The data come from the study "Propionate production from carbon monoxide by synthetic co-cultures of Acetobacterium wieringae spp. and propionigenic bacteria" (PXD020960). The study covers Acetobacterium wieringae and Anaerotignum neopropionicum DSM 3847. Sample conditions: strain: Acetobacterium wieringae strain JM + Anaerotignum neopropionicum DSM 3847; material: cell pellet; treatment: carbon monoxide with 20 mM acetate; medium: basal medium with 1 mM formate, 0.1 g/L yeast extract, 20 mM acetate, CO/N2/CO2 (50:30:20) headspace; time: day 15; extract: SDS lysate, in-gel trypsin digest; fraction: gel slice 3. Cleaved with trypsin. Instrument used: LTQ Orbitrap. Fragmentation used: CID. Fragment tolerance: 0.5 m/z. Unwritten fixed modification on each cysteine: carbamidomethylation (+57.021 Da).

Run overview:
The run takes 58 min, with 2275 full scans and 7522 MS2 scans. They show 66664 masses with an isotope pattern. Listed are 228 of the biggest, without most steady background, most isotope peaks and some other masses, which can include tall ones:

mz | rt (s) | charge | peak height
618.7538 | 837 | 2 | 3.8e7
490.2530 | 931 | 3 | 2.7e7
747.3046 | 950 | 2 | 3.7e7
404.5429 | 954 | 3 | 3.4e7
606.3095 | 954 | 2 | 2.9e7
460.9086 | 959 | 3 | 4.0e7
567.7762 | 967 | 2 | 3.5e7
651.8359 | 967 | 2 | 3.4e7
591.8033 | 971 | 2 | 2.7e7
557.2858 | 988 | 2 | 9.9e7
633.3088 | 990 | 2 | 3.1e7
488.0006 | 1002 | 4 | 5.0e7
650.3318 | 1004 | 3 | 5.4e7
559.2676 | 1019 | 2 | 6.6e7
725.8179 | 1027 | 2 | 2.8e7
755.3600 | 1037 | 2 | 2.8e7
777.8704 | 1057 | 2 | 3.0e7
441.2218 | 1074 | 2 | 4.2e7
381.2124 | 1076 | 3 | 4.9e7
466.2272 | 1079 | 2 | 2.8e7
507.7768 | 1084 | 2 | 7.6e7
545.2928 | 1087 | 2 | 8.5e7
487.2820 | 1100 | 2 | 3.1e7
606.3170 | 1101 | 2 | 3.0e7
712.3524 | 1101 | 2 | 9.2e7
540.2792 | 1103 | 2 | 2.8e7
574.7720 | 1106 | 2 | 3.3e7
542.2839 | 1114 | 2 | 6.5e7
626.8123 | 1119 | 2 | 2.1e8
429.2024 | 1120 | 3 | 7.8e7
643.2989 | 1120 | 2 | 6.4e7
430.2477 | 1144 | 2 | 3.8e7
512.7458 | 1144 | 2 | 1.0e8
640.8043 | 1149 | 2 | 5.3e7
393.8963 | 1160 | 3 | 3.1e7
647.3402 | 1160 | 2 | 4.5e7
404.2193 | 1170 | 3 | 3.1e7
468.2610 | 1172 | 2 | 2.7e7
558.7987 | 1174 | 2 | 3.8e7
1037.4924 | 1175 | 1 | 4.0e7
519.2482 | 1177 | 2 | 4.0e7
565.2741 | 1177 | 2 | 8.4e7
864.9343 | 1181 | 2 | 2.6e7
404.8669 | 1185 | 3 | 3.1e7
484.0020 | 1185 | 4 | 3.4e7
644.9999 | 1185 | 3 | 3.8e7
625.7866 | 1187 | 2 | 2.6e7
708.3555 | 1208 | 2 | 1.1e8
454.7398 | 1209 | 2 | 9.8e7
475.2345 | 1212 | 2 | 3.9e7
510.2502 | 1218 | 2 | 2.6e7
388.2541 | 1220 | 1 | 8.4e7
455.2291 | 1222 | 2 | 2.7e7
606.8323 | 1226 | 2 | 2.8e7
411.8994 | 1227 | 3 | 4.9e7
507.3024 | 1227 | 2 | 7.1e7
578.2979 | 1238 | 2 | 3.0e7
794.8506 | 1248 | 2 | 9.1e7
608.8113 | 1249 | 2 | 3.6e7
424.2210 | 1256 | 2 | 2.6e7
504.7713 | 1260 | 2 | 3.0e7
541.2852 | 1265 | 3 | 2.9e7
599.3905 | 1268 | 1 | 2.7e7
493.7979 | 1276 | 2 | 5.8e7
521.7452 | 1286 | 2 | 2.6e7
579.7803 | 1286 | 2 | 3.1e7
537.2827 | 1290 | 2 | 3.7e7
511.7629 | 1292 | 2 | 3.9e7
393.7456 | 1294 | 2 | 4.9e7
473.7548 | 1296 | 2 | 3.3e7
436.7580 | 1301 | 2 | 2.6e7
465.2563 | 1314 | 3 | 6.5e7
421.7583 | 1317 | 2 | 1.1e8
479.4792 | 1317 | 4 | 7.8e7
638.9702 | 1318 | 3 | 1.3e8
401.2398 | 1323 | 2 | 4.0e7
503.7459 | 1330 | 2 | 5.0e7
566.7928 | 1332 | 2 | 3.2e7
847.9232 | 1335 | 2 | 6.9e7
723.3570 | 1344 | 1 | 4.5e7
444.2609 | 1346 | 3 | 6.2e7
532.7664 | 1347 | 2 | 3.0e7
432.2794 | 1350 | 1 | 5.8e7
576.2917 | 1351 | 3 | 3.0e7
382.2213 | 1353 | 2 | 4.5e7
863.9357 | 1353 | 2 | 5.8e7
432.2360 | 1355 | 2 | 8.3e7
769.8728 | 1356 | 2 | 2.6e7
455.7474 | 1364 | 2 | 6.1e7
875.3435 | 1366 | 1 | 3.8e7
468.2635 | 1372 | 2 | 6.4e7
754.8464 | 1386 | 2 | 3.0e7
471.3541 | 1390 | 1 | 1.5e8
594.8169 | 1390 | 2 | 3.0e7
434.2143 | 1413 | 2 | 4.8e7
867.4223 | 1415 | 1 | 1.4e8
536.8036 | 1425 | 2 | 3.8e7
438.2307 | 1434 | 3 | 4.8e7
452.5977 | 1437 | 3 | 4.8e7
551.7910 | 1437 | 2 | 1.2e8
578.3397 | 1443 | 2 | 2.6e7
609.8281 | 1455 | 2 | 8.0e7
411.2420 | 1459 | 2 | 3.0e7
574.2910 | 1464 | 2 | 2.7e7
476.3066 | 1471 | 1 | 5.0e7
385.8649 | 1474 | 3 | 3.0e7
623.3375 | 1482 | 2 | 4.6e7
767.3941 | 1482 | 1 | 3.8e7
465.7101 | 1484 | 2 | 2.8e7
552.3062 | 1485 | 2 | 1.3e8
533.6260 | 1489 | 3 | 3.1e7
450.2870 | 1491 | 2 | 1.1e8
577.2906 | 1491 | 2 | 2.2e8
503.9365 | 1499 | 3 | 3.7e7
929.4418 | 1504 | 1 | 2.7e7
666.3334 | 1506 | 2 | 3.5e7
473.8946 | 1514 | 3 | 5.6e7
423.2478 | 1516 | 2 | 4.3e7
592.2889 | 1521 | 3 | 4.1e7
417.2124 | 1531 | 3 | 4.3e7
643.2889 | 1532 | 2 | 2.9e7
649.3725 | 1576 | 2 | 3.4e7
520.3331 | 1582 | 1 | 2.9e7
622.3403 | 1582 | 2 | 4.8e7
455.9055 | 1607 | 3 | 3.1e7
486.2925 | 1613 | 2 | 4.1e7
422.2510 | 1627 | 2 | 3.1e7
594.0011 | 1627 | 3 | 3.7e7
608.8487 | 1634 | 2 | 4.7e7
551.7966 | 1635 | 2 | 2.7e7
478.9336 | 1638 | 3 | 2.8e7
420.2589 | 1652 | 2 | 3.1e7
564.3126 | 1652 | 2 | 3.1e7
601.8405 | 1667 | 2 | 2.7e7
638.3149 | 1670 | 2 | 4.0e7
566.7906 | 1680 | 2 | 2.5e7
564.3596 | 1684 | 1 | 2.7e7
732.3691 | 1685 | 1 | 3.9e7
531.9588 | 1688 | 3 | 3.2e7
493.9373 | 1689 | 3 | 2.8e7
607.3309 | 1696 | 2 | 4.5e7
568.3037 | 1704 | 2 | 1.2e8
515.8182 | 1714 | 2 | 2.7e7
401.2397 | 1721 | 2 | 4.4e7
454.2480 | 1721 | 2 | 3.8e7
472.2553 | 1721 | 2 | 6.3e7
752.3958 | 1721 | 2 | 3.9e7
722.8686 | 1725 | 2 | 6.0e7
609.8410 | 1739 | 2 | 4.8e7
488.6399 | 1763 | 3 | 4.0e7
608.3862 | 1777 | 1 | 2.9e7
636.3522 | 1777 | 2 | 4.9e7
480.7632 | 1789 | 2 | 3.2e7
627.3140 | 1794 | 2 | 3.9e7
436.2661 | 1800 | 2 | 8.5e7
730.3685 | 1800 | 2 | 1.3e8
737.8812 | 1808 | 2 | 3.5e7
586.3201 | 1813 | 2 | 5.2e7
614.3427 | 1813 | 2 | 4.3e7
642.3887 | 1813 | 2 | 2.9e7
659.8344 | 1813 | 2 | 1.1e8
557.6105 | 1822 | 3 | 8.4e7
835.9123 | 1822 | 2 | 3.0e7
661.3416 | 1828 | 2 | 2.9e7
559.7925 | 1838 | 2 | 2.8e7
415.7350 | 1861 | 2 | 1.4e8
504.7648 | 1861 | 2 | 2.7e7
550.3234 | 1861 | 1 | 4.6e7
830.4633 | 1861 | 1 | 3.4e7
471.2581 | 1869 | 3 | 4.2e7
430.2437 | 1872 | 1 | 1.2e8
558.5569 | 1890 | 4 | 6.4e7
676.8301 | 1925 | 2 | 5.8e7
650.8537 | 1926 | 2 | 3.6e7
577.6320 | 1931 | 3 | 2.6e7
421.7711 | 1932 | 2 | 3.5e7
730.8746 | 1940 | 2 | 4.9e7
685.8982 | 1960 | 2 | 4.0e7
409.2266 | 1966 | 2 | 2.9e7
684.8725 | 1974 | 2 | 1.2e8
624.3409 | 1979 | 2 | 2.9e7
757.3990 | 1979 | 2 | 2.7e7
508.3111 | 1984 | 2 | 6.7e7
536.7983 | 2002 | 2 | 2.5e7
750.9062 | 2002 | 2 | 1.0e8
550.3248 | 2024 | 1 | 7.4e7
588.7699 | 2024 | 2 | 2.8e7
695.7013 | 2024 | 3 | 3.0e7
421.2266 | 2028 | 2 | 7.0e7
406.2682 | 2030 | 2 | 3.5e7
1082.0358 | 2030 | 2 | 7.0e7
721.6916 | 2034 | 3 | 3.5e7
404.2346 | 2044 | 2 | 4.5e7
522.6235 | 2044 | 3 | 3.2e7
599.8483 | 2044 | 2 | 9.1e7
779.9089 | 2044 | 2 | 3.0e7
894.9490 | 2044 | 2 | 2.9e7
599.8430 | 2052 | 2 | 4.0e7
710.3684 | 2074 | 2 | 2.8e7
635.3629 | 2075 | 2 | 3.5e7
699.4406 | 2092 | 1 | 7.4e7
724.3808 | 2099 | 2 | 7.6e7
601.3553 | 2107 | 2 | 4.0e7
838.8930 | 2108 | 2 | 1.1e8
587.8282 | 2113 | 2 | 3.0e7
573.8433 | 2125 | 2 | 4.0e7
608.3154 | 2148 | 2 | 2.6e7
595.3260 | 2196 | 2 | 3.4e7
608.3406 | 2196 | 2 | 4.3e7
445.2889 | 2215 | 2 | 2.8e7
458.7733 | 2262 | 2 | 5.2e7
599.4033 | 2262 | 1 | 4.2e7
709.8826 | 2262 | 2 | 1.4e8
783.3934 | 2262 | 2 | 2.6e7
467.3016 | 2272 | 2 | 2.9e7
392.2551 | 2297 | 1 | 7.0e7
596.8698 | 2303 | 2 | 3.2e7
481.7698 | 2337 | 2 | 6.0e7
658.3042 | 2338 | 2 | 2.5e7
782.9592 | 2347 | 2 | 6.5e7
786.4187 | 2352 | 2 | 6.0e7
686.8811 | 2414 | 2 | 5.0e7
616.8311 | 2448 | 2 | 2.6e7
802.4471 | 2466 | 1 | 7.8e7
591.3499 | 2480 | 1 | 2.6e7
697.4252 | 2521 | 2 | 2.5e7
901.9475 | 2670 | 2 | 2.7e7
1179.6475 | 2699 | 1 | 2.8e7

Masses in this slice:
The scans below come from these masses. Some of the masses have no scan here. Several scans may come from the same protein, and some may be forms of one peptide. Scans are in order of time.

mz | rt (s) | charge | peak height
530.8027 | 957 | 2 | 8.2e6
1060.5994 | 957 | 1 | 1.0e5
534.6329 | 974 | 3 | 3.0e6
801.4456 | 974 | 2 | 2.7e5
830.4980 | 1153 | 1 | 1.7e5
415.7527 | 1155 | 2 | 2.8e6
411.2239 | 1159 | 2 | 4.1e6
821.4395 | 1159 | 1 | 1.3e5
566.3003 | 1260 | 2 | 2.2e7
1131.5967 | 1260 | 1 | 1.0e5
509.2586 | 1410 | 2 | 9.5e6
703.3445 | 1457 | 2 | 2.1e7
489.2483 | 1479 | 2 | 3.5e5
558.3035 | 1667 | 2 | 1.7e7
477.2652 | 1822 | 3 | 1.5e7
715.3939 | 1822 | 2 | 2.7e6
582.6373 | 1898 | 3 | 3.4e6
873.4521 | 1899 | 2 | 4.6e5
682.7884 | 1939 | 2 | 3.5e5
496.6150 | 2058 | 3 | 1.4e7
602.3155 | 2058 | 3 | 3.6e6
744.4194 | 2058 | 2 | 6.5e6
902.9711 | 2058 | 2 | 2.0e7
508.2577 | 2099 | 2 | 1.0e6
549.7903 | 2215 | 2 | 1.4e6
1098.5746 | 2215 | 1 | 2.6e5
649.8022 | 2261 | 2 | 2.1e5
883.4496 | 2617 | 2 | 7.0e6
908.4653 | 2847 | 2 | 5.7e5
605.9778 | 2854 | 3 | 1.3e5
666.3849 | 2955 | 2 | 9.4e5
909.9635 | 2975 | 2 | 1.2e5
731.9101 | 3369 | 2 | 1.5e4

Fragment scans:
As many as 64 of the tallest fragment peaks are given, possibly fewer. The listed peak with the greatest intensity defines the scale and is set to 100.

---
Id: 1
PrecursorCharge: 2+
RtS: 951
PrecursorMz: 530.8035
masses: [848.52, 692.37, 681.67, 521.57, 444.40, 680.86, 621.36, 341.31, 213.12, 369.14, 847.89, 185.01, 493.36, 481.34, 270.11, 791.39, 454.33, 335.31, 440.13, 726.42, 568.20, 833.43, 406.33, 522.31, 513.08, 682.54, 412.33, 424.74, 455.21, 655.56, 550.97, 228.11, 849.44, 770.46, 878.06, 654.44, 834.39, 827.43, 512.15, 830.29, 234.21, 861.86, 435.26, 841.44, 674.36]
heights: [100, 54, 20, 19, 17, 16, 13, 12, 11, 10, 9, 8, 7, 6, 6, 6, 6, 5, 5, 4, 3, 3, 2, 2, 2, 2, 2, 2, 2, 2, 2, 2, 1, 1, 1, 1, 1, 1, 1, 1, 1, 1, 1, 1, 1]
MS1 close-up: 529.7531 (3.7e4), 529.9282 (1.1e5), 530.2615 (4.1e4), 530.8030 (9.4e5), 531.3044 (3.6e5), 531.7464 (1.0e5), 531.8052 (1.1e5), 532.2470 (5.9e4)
Candidate: VIGVAQSATSK - very high, 99%
Peak labels:
* 185.01 = a2
* 213.12 = b2
* 270.11 = b3
* 335.31 = y3
* 341.31 = a4
* 369.14 = b4
* 406.33 = y4
* 440.13 = b5
* 481.34 = y10^2+
* 493.36 = y5
* 521.57 = precursor-18^2+
* 568.20 = b6
* 621.36 = y6
* 692.37 = y7
* 726.42 = b8
* 791.39 = y8
* 848.52 = y9
* 849.44 = y9 isotope

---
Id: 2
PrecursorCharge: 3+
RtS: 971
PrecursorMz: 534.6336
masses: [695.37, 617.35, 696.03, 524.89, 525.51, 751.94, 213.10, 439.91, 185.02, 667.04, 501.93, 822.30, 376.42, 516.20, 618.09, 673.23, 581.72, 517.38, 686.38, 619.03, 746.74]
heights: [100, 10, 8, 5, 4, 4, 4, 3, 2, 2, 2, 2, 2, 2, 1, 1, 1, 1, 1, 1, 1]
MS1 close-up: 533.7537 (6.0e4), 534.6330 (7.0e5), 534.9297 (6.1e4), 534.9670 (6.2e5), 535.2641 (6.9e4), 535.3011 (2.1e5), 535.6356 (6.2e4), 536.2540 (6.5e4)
Candidate: VIGVAQSATSKDAVQK - high, 90%
Peak labels:
* 213.10 = b2
* 617.35 = y12^2+
* 667.04 = y13^2+
* 695.37 = y14^2+
* 751.94 = y15^2+

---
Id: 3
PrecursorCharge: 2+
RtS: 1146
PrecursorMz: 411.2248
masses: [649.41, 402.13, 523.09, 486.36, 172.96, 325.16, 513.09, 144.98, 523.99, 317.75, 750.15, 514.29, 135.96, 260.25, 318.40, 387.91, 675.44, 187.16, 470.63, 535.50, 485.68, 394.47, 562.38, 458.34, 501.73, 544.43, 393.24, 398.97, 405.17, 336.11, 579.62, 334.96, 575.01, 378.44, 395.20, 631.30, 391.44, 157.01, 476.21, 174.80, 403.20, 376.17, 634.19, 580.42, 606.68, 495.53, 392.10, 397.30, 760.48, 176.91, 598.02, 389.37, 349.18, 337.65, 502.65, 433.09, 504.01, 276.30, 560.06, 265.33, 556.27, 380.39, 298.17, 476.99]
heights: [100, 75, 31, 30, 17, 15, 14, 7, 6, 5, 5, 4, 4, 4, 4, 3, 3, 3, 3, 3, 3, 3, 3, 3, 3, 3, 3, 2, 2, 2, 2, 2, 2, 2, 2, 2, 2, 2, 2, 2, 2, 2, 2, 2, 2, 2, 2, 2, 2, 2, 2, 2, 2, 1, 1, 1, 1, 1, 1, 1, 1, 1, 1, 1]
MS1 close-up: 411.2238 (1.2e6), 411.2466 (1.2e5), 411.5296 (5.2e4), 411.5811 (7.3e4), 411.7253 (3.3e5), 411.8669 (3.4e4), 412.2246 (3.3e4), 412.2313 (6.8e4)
Candidate: ATYPEIK - very high, 99%
Peak labels:
* 172.96 = b2
* 260.25 = y2
* 325.16 = y5^2+
* 336.11 = b3
* 402.13 = precursor-18^2+
* 486.36 = y4
* 544.43 = b5-18
* 562.38 = b5
* 649.41 = y5
* 675.44 = b6

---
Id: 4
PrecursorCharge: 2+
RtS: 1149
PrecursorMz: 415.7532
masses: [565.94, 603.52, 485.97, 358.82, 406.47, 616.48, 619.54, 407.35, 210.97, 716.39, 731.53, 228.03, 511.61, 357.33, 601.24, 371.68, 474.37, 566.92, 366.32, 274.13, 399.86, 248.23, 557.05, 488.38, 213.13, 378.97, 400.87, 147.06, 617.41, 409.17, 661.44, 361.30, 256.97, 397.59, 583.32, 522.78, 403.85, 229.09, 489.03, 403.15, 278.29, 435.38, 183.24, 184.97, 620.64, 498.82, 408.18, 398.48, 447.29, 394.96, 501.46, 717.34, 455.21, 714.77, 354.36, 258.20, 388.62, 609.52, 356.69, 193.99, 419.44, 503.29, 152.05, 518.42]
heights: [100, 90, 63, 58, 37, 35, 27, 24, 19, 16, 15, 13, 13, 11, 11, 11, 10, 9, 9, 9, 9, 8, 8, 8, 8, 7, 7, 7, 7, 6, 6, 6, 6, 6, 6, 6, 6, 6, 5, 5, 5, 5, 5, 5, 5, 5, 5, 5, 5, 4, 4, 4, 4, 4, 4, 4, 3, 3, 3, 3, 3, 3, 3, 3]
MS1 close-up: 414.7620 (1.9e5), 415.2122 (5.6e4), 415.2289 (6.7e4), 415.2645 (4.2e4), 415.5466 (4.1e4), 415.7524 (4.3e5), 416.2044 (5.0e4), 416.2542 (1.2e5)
Candidate: VQELLTK - high, 85%; or none of these - very low, 15%
Peak labels:
* 147.06 = y1
* 228.03 = b2
* 248.23 = y2
* 357.33 = b3
* 361.30 = y3
* 366.32 = y6^2+
* 406.47 = precursor-18^2+
* 474.37 = y4
* 583.32 = b5
* 603.52 = y5
* 731.53 = y6

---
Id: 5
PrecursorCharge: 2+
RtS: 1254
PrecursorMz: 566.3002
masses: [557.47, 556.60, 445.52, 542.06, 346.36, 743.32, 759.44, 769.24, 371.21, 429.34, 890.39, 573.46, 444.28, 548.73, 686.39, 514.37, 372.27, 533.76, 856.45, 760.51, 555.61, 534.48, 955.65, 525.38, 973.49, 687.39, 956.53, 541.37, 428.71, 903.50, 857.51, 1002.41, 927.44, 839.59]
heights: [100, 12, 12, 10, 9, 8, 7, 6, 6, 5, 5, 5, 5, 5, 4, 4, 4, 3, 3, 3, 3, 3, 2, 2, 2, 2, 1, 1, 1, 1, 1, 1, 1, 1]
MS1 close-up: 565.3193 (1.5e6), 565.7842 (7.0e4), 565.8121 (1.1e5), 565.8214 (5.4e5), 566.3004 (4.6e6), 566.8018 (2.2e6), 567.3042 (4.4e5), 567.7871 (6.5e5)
Candidate: QIM[+15.9949]GIQVGNR - very high, 99%
Peak labels:
* 346.36 = y3
* 371.21 = b3-18
* 429.34 = b4-17
* 445.52 = y4
* 541.37 = b5-18
* 557.47 = precursor-18^2+
* 573.46 = y5
* 686.39 = y6
* 743.32 = y7
* 890.39 = y8

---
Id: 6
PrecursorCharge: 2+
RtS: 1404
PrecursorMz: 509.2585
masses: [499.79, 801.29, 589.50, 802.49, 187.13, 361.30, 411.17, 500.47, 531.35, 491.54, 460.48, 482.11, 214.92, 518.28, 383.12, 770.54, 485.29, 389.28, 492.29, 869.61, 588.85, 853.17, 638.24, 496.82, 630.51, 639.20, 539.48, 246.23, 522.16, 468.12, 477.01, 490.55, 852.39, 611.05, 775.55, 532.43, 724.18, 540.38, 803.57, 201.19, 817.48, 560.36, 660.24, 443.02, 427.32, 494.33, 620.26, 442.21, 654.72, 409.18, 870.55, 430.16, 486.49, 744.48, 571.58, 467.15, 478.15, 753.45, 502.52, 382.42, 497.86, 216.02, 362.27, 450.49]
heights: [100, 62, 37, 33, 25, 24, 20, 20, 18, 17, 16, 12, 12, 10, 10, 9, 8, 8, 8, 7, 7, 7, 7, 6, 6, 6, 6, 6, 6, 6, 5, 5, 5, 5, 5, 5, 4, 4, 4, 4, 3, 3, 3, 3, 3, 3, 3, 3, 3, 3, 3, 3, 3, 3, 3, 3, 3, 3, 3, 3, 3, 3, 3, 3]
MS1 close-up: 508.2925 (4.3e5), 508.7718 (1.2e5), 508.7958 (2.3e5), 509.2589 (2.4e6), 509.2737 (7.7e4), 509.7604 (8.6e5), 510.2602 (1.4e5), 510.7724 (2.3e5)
Candidate: EADIAELEK - low, 55%; or none of these - low, 45%
Peak labels:
* 201.19 = b2
* 389.28 = y3
* 411.17 = b4-18
* 482.11 = b5-18
* 499.79 = precursor-18^2+
* 518.28 = y4
* 589.50 = y5
* 817.48 = y7

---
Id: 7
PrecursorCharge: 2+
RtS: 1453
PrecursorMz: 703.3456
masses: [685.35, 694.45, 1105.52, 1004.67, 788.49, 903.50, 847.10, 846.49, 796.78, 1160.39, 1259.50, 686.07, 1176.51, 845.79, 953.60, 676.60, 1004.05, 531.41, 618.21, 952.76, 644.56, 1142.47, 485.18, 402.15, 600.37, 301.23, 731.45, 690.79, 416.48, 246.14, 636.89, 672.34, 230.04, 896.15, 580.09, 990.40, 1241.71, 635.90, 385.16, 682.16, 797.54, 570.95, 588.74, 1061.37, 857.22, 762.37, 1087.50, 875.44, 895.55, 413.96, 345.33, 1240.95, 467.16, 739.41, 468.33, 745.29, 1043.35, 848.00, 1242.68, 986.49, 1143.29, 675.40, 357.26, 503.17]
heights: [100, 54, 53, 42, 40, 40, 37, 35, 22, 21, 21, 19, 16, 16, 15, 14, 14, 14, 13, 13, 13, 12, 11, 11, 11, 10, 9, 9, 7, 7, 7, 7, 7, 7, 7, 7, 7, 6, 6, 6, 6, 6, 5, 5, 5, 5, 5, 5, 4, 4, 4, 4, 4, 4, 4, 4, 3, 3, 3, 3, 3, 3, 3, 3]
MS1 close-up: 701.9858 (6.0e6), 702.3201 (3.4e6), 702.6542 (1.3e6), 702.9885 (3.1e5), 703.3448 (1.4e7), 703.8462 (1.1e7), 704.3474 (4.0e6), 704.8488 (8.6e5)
Candidate: DNATTDGSLDAVVK - very high, 99%
Peak labels:
* 230.04 = b2
* 246.14 = y2
* 301.23 = b3
* 345.33 = y3
* 385.16 = b4-17
* 402.15 = b4
* 485.18 = b5-18
* 503.17 = b5
* 531.41 = y5
* 600.37 = b6-18
* 618.21 = b6
* 644.56 = y6
* 675.40 = b7
* 694.45 = precursor-18^2+
* 731.45 = y7
* 745.29 = b8-17
* 762.37 = b8
* 788.49 = y8
* 857.22 = b9-18
* 875.44 = b9
* 903.50 = y9
* 986.49 = y10-18
* 990.40 = b10
* 1004.67 = y10
* 1043.35 = b11-18
* 1061.37 = b11
* 1087.50 = y11-18
* 1105.52 = y11
* 1142.47 = b12-18
* 1143.29 = b12-18 isotope
* 1160.39 = b12
* 1176.51 = y12
* 1241.71 = b13-18
* 1242.68 = b13-18 isotope
* 1259.50 = b13

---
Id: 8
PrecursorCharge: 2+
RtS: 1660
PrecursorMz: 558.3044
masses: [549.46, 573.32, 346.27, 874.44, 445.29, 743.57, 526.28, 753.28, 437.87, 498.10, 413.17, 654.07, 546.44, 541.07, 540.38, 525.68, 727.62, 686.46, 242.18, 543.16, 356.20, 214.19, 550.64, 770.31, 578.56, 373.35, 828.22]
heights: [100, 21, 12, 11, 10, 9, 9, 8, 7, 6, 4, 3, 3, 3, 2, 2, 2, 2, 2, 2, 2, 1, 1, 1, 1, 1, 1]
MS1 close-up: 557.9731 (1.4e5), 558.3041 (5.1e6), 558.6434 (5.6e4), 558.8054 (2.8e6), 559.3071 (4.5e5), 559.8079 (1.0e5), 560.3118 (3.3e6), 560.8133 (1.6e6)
Compared with scan 5, this peptide measures about 15.99 Da lighter. Recurring here: that scan's y3, y4, y5, y6 and y7. Shifted by that mass: that scan's y8 to 874.44.
Candidate: QIMGIQVGNR - very high, 99%
Peak labels:
* 214.19 = a2
* 242.18 = b2
* 346.27 = y3
* 356.20 = b3-17
* 413.17 = b4-17
* 437.87 = y8^2+
* 445.29 = y4
* 526.28 = b5-17
* 549.46 = precursor-18^2+
* 573.32 = y5
* 686.46 = y6
* 743.57 = y7
* 753.28 = b7-17
* 874.44 = y8

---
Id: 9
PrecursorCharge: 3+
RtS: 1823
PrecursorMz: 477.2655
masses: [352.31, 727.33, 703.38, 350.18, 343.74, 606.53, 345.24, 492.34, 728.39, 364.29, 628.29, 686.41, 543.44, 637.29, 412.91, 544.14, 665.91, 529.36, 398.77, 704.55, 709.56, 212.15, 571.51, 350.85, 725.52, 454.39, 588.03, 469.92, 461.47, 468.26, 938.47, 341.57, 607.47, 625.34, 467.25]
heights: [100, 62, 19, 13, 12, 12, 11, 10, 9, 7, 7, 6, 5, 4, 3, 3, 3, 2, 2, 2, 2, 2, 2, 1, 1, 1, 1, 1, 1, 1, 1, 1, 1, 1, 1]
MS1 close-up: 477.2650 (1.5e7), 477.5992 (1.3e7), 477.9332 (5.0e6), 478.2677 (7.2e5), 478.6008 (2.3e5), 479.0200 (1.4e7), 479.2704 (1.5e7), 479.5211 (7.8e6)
Candidate: VGVKEDVPNFGLR - very high, 99%
Peak labels:
* 345.24 = y3
* 352.31 = y6^2+
* 364.29 = b7^2+
* 412.91 = b8^2+
* 492.34 = y4
* 543.44 = b10^2+
* 606.53 = y5
* 607.47 = y5 isotope
* 637.29 = y11^2+
* 665.91 = y12^2+
* 686.41 = y6-17
* 703.38 = y6
* 704.55 = y6 isotope
* 727.33 = b7
* 728.39 = b7 isotope
* 938.47 = b9

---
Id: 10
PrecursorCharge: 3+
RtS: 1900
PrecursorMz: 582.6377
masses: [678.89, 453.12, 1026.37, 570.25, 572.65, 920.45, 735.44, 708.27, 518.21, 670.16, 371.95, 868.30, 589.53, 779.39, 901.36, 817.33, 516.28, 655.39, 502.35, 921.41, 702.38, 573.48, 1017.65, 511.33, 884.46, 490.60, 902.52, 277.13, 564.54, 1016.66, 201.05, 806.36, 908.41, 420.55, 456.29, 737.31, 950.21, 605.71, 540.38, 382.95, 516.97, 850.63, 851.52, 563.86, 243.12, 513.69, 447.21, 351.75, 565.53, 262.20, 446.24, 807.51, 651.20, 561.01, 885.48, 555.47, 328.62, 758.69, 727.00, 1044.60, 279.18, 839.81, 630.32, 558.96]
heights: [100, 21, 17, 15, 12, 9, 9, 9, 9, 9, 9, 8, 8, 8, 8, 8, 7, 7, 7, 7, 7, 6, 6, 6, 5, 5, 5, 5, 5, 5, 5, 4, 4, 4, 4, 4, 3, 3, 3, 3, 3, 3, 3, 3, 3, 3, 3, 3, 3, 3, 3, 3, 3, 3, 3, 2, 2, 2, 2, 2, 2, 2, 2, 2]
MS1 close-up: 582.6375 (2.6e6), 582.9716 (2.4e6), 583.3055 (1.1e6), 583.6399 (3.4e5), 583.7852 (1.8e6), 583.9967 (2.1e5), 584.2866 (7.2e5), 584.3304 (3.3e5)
Candidate: EFLPNKEADIAELEK - very high, 99%
Peak labels:
* 277.13 = b2
* 453.12 = y12^3+
* 518.21 = y4
* 570.25 = b10-18^2+
* 589.53 = y5
* 630.32 = y11^2+
* 678.89 = y12^2+
* 702.38 = y6
* 735.44 = y13^2+
* 817.33 = y7
* 1026.37 = b9-18
* 1044.60 = b9

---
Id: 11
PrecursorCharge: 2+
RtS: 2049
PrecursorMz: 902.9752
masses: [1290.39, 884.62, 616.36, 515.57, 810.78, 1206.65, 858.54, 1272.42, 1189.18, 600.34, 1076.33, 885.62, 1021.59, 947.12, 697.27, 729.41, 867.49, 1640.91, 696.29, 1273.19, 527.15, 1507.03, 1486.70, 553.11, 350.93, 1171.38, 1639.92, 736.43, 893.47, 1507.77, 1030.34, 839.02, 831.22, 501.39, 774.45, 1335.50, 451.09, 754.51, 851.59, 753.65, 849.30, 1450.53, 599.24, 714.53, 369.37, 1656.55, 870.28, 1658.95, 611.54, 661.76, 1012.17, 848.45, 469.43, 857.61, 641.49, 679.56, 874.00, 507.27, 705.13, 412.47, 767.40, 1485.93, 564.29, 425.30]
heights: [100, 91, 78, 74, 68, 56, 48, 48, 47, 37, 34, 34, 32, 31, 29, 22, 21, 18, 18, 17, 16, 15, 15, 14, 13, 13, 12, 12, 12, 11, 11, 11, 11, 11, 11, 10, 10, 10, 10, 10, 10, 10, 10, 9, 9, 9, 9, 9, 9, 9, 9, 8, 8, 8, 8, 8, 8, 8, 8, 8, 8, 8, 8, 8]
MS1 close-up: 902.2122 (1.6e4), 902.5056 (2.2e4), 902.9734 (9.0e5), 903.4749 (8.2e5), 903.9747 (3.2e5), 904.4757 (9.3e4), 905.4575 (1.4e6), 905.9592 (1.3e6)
Candidate: AILGDENAYELTPVTAK - very high, 99%
Peak labels:
* 515.57 = y5
* 599.24 = b6
* 616.36 = y6
* 696.29 = b7-17
* 729.41 = y7
* 754.51 = y14^2+
* 767.40 = b8-17
* 810.78 = y15^2+
* 858.54 = y8
* 867.49 = y16^2+
* 1021.59 = y9
* 1076.33 = b10
* 1171.38 = b11-18
* 1206.65 = y11
* 1290.39 = b12
* 1335.50 = y12
* 1450.53 = y13
* 1486.70 = b14
* 1507.77 = y14
* 1640.91 = b16-18
* 1658.95 = b16

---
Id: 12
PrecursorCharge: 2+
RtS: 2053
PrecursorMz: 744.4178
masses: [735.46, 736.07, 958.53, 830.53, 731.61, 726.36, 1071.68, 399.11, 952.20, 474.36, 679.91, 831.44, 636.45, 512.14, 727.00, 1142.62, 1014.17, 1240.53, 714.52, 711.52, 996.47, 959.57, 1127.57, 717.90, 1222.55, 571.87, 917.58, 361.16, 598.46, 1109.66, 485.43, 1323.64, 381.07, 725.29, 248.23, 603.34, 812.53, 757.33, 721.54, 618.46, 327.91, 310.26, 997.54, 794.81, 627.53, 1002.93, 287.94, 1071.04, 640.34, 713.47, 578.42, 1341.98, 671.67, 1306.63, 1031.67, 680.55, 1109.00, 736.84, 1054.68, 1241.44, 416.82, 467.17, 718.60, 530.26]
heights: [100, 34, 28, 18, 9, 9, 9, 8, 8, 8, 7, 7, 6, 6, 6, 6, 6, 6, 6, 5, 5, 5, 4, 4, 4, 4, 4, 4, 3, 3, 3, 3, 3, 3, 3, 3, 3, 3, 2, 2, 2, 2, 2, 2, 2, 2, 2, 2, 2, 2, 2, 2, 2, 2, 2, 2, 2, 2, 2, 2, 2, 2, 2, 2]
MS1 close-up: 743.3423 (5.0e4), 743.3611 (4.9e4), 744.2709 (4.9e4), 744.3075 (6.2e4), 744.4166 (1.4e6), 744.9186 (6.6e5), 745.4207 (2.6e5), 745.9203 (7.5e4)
Against scan 4, the neutral mass is about 657.33 Da heavier. Shared peaks include that scan's y2, y3, y4, y5 and y6. Shifted by that mass: scan 4's b5 to 1240.53 (b11 here).
Candidate: ESEALKVQELLTK - very high, 99%
Peak labels:
* 248.23 = y2
* 361.16 = y3
* 399.11 = b4-18
* 474.36 = y4
* 512.14 = b5-18
* 571.87 = y10^2+
* 603.34 = y5
* 636.45 = y11^2+
* 640.34 = b6-18
* 679.91 = y12^2+
* 714.52 = y6-17
* 731.61 = y6
* 735.46 = precursor-18^2+
* 757.33 = b7
* 812.53 = y7-18
* 830.53 = y7
* 831.44 = y7 isotope
* 958.53 = y8
* 959.57 = y8 isotope
* 996.47 = b9-18
* 1071.68 = y9
* 1109.66 = b10-18
* 1127.57 = b10
* 1142.62 = y10
* 1222.55 = b11-18
* 1240.53 = b11
* 1241.44 = b11 isotope
* 1323.64 = b12-18

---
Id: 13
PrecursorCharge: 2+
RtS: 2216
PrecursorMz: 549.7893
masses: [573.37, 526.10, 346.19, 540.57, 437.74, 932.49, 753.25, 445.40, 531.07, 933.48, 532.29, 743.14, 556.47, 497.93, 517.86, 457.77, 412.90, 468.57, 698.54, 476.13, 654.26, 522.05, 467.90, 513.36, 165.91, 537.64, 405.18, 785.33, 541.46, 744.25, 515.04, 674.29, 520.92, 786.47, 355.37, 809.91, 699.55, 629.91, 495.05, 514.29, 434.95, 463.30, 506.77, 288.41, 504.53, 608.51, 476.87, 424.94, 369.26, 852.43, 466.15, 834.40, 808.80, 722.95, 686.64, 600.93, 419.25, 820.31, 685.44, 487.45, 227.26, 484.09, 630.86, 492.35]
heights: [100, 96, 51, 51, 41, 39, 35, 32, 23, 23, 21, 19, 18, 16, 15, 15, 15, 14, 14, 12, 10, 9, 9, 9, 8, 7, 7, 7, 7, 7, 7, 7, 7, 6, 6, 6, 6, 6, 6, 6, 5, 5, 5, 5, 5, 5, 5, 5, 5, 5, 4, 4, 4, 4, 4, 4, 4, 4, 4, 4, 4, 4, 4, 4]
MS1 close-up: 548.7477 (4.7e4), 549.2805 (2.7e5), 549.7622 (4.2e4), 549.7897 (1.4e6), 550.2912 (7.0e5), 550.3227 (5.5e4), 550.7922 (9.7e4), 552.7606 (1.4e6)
Relative to scan 8, the neutral mass is about 17.03 Da lighter. Recurring here: that scan's y3, y4, y5, y7 and y8^2+.
Candidate: [-17.0265]-QIMGIQVGNR - very high, 99%
Peak labels:
* 346.19 = y3
* 412.90 = b4
* 437.74 = y8^2+
* 445.40 = y4
* 526.10 = b5
* 540.57 = precursor-18^2+
* 573.37 = y5
* 654.26 = b6
* 743.14 = y7
* 744.25 = y7 isotope
* 753.25 = b7

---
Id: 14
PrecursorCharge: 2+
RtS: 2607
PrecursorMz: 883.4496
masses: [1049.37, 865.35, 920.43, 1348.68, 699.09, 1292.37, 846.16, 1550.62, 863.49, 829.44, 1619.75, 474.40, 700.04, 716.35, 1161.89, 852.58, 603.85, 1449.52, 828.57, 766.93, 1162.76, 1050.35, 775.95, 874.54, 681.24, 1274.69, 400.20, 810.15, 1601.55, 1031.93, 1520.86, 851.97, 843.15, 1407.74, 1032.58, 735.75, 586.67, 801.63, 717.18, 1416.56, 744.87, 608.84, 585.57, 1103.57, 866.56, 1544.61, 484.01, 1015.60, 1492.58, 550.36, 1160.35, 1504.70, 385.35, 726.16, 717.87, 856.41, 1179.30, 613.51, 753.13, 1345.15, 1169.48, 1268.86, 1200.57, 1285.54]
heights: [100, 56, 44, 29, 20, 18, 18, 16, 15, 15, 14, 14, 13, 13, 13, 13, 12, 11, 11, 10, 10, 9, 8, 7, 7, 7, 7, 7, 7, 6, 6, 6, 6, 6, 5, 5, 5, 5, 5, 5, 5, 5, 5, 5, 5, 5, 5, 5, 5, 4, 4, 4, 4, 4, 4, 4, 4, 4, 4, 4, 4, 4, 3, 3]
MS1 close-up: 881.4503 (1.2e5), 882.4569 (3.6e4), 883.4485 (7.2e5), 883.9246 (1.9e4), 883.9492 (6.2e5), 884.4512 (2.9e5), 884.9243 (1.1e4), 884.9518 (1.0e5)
Candidate: NTTTGEIEGFEIDLVK - very high, 99%
Peak labels:
* 400.20 = b4-18
* 474.40 = y4
* 699.09 = b7-18
* 716.35 = y6
* 766.93 = y14-18^2+
* 775.95 = y14^2+
* 829.44 = b8-17
* 846.16 = b8
* 863.49 = y7
* 874.54 = precursor-18^2+
* 920.43 = y8
* 1049.37 = y9
* 1179.30 = b11
* 1292.37 = b12
* 1348.68 = y12
* 1449.52 = y13
* 1492.58 = a14
* 1550.62 = y14
* 1601.55 = b15-18
* 1619.75 = b15

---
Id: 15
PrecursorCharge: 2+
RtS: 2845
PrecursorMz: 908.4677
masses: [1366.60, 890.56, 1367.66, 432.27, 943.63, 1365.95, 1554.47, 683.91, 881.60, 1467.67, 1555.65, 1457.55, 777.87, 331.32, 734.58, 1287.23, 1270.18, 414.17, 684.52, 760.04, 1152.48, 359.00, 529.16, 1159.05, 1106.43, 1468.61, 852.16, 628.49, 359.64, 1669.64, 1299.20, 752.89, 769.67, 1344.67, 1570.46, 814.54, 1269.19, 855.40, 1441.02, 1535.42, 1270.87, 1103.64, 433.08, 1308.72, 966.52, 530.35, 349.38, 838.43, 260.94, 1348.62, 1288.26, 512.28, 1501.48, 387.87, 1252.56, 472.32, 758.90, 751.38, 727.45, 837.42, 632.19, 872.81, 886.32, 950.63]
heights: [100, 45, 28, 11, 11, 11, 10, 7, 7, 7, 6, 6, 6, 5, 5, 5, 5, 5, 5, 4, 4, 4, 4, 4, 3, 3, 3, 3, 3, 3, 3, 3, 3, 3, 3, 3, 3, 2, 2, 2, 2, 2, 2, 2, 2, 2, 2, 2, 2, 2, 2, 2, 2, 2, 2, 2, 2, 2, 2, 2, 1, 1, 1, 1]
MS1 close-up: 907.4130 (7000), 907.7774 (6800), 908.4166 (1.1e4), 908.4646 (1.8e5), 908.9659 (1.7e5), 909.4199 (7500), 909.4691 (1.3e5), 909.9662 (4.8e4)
Candidate: NFSTPYYEDAVGLLVK - very high, 99%
Peak labels:
* 359.00 = y3
* 432.27 = b4-18
* 628.49 = y6
* 683.91 = y12^2+
* 777.87 = y14^2+
* 814.54 = y8
* 855.40 = b7-18
* 943.63 = y9
* 1106.43 = y10
* 1287.23 = b11
* 1288.26 = b11 isotope
* 1366.60 = y12
* 1367.66 = y12 isotope
* 1457.55 = b13
* 1467.67 = y13
* 1468.61 = y13 isotope
* 1554.47 = y14
* 1555.65 = y14 isotope
* 1570.46 = b14
* 1669.64 = b15

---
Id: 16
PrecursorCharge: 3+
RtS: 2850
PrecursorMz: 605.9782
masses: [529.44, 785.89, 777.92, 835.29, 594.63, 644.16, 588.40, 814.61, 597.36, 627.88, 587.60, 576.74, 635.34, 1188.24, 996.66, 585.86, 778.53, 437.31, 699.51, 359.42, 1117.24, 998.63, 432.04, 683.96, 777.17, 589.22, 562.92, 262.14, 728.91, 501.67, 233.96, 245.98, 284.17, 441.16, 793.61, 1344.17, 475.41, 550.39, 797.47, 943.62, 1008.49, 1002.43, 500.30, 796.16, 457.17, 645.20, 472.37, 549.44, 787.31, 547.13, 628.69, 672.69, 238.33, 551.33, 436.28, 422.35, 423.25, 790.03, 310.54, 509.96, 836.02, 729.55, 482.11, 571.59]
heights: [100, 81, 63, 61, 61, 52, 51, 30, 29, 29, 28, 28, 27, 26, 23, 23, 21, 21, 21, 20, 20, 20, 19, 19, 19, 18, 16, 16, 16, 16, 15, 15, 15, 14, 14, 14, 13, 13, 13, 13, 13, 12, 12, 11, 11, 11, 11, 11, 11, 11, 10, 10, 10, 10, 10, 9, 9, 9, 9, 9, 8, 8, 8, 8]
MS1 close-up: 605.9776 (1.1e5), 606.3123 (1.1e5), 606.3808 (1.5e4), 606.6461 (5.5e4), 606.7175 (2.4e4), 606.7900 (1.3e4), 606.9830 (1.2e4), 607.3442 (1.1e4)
Same neutral mass as scan 15, at another charge and at about the same time. Recurring here: scan 15's y3, y8, y9, y12^2+ and y14^2+.
Candidate: NFSTPYYEDAVGLLVK - very high, 99%
Peak labels:
* 262.14 = b2
* 359.42 = y3
* 472.37 = y4 or y9^2+
* 501.67 = b8^2+
* 529.44 = y5
* 547.13 = b5
* 550.39 = b9-18^2+
* 585.86 = b10-18^2+
* 594.63 = b10^2+
* 635.34 = y11^2+ or b11-18^2+
* 644.16 = b11^2+
* 672.69 = b12^2+
* 683.96 = y12^2+
* 699.51 = y7
* 729.55 = b13^2+
* 777.92 = y14^2+
* 785.89 = b14^2+
* 814.61 = y8
* 835.29 = b15^2+
* 943.62 = y9
* 1002.43 = b8

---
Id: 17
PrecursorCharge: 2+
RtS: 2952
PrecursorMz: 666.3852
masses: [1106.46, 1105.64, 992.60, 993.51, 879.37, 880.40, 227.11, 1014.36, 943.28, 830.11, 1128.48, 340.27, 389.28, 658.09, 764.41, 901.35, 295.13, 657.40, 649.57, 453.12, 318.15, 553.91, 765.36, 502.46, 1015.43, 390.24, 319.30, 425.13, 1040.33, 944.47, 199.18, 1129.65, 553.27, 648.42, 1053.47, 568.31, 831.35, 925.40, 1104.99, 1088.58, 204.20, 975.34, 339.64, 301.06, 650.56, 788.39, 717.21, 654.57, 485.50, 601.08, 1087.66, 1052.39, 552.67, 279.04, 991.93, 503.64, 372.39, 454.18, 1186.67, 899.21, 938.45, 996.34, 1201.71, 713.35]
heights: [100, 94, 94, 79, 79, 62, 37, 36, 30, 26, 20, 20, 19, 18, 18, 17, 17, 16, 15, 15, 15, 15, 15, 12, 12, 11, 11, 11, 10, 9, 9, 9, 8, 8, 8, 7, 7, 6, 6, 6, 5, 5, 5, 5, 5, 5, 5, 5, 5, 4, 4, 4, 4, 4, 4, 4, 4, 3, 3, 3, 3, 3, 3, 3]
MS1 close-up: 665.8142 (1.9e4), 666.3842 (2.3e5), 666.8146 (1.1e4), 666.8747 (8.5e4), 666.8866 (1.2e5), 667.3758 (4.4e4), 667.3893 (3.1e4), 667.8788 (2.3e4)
Candidate: ILIIDDFLANGK - very high, 99%
Peak labels:
* 199.18 = a2
* 204.20 = y2
* 227.11 = b2
* 301.06 = y3-17
* 318.15 = y3
* 340.27 = b3
* 389.28 = y4
* 453.12 = b4
* 454.18 = b4 isotope
* 502.46 = y5
* 503.64 = y5 isotope
* 553.27 = y10^2+
* 568.31 = b5
* 649.57 = y6
* 650.56 = y6 isotope
* 657.40 = precursor-18^2+
* 764.41 = y7
* 879.37 = y8
* 925.40 = b8-18
* 943.28 = b8
* 944.47 = b8 isotope
* 975.34 = y9-17
* 992.60 = y9
* 1014.36 = b9
* 1015.43 = b9 isotope
* 1087.66 = y10-18
* 1088.58 = y10-17
* 1105.64 = y10
* 1128.48 = b10
* 1129.65 = b10 isotope
* 1201.71 = y11-17

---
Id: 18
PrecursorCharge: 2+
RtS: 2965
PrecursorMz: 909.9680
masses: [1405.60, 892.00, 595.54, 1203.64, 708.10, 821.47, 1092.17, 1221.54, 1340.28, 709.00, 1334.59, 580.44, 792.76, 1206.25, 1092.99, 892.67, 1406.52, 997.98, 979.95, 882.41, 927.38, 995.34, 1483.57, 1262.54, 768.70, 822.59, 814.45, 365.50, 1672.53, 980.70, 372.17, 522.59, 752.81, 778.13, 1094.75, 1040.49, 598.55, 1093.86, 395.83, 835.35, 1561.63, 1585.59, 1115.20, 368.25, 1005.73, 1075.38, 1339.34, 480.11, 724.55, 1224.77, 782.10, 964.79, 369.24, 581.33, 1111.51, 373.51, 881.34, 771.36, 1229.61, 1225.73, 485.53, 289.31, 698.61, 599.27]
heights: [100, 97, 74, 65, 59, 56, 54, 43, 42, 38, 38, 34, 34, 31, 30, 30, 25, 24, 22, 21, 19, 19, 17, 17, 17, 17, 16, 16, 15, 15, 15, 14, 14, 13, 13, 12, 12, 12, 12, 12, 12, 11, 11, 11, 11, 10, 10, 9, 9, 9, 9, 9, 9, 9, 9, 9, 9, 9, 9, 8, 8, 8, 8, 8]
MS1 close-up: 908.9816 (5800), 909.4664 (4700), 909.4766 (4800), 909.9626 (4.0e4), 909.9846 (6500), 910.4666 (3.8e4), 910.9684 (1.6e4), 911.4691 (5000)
Candidate: EQGVALESLAIIDDMSK - very high, 99%
Peak labels:
* 480.11 = y4
* 708.10 = y6
* 752.81 = y14^2+
* 814.45 = b8
* 821.47 = y7
* 822.59 = y7 isotope
* 927.38 = b9
* 1075.38 = y10-17
* 1092.17 = y10
* 1092.99 = y10 isotope
* 1111.51 = b11
* 1221.54 = y11
* 1224.77 = b12
* 1225.73 = b12 isotope
* 1334.59 = y12
* 1405.60 = y13
* 1406.52 = y13 isotope
* 1561.63 = y15
* 1585.59 = b15
* 1672.53 = b16

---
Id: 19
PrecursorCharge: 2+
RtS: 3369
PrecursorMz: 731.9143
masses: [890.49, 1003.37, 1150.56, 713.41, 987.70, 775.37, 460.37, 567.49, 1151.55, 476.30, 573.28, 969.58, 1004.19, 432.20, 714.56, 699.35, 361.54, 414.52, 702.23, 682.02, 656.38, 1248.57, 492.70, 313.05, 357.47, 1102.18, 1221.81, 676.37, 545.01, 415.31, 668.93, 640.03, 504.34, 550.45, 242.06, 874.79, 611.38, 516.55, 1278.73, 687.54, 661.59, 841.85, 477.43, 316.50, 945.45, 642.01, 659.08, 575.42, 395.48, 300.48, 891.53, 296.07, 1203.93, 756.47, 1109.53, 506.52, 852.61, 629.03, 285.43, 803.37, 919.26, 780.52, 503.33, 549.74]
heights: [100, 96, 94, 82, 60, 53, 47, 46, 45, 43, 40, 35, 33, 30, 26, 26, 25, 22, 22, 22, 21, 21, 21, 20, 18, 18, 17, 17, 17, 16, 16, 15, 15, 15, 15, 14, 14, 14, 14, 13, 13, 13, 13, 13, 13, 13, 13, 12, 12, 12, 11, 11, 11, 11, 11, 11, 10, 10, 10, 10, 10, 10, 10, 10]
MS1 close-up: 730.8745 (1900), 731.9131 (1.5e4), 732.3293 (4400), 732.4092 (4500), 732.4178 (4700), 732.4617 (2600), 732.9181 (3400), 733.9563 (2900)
Candidate: ALGAFLDTVVDTLK - very high, 99%
Peak labels:
* 242.06 = b3
* 313.05 = b4
* 432.20 = a5
* 460.37 = b5
* 476.30 = y4
* 477.43 = y4 isotope
* 573.28 = b6
* 575.42 = y5
* 611.38 = y11^2+
* 640.03 = y12^2+
* 656.38 = y6-18
* 775.37 = y7
* 890.49 = y8
* 891.53 = y8 isotope
* 969.58 = b10-18
* 987.70 = b10
* 1003.37 = y9
* 1004.19 = y9 isotope
* 1150.56 = y10
* 1151.55 = y10 isotope
* 1221.81 = y11
* 1278.73 = y12

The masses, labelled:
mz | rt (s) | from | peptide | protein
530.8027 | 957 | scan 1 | VIGVAQSATSK | Transporter substrate-binding domain-containing protein (A0A5D0WSJ1)
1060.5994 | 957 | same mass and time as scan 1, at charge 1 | VIGVAQSATSK | Transporter substrate-binding domain-containing protein (A0A5D0WSJ1)
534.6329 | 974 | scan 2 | VIGVAQSATSKDAVQK | Transporter substrate-binding domain-containing protein (A0A5D0WSJ1)
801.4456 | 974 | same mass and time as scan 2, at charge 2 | VIGVAQSATSKDAVQK | Transporter substrate-binding domain-containing protein (A0A5D0WSJ1)
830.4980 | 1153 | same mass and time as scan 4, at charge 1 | VQELLTK | Iron-only hydrogenase system regulator (A0A5D0WMP7)
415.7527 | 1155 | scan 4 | VQELLTK | Iron-only hydrogenase system regulator (A0A5D0WMP7)
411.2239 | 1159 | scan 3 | ATYPEIK | Transporter substrate-binding domain-containing protein (A0A5D0WSJ1)
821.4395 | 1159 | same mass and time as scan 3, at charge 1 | ATYPEIK | Transporter substrate-binding domain-containing protein (A0A5D0WSJ1)
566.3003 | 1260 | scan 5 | QIM[+15.9949]GIQVGNR | Iron-only hydrogenase system regulator (A0A5D0WMP7)
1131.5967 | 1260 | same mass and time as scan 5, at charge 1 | QIM[+15.9949]GIQVGNR | Iron-only hydrogenase system regulator (A0A5D0WMP7)
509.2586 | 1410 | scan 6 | EADIAELEK (uncertain) | Iron-only hydrogenase system regulator (A0A5D0WMP7), if the peptide is right
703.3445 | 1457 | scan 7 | DNATTDGSLDAVVK | Transporter substrate-binding domain-containing protein (A0A5D0WSJ1)
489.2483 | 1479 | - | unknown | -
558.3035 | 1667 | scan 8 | QIMGIQVGNR | Iron-only hydrogenase system regulator (A0A5D0WMP7)
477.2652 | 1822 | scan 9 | VGVKEDVPNFGLR | Transporter substrate-binding domain-containing protein (A0A5D0WSJ1)
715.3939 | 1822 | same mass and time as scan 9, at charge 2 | VGVKEDVPNFGLR | Transporter substrate-binding domain-containing protein (A0A5D0WSJ1)
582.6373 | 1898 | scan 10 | EFLPNKEADIAELEK | Iron-only hydrogenase system regulator (A0A5D0WMP7)
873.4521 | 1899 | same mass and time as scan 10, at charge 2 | EFLPNKEADIAELEK | Iron-only hydrogenase system regulator (A0A5D0WMP7)
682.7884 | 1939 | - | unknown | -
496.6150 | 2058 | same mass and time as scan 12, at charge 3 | ESEALKVQELLTK | Iron-only hydrogenase system regulator (A0A5D0WMP7)
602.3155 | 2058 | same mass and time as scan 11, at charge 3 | AILGDENAYELTPVTAK | Transporter substrate-binding domain-containing protein (A0A5D0WSJ1)
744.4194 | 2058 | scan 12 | ESEALKVQELLTK | Iron-only hydrogenase system regulator (A0A5D0WMP7)
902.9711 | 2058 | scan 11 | AILGDENAYELTPVTAK | Transporter substrate-binding domain-containing protein (A0A5D0WSJ1)
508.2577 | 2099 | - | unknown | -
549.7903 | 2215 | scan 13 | [-17.0265]-QIMGIQVGNR | Iron-only hydrogenase system regulator (A0A5D0WMP7)
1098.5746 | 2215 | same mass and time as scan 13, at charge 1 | [-17.0265]-QIMGIQVGNR | Iron-only hydrogenase system regulator (A0A5D0WMP7)
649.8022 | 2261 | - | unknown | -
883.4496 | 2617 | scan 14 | NTTTGEIEGFEIDLVK | Transporter substrate-binding domain-containing protein (A0A5D0WSJ1)
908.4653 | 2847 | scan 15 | NFSTPYYEDAVGLLVK | Transporter substrate-binding domain-containing protein (A0A5D0WSJ1)
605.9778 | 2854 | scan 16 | NFSTPYYEDAVGLLVK | Transporter substrate-binding domain-containing protein (A0A5D0WSJ1)
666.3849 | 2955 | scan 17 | ILIIDDFLANGK | xpt
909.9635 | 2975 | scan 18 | EQGVALESLAIIDDMSK | xpt
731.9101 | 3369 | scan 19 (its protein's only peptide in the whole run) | ALGAFLDTVVDTLK | hup (rests on one peptide)

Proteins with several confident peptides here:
- Scans 1, 2, 3, 7, 9, 11, 14, 15 and 16: 8 peptides of Transporter substrate-binding domain-containing protein (FXB42_05395, A0A5D0WSJ1, Acetobacterium wieringae). These scans cover residues 30-43, 49-77, 82-98, 127-142, 157-172 and 187-193 of its 270 residues.
- Scans 4, 5, 8, 10, 12 and 13: 4 peptides of Iron-only hydrogenase system regulator (FXB42_09485, A0A5D0WMP7, Acetobacterium wieringae). These scans cover residues 3-25 and 53-67 of its 82 residues. Scan 6 may belong here too.
- Scans 17 and 18: 2 peptides of Xanthine phosphoribosyltransferase (xpt, A0A1F2PGE7, Acetobacterium wieringae). These scans cover residues 121-132 and 168-184 of its 197 residues.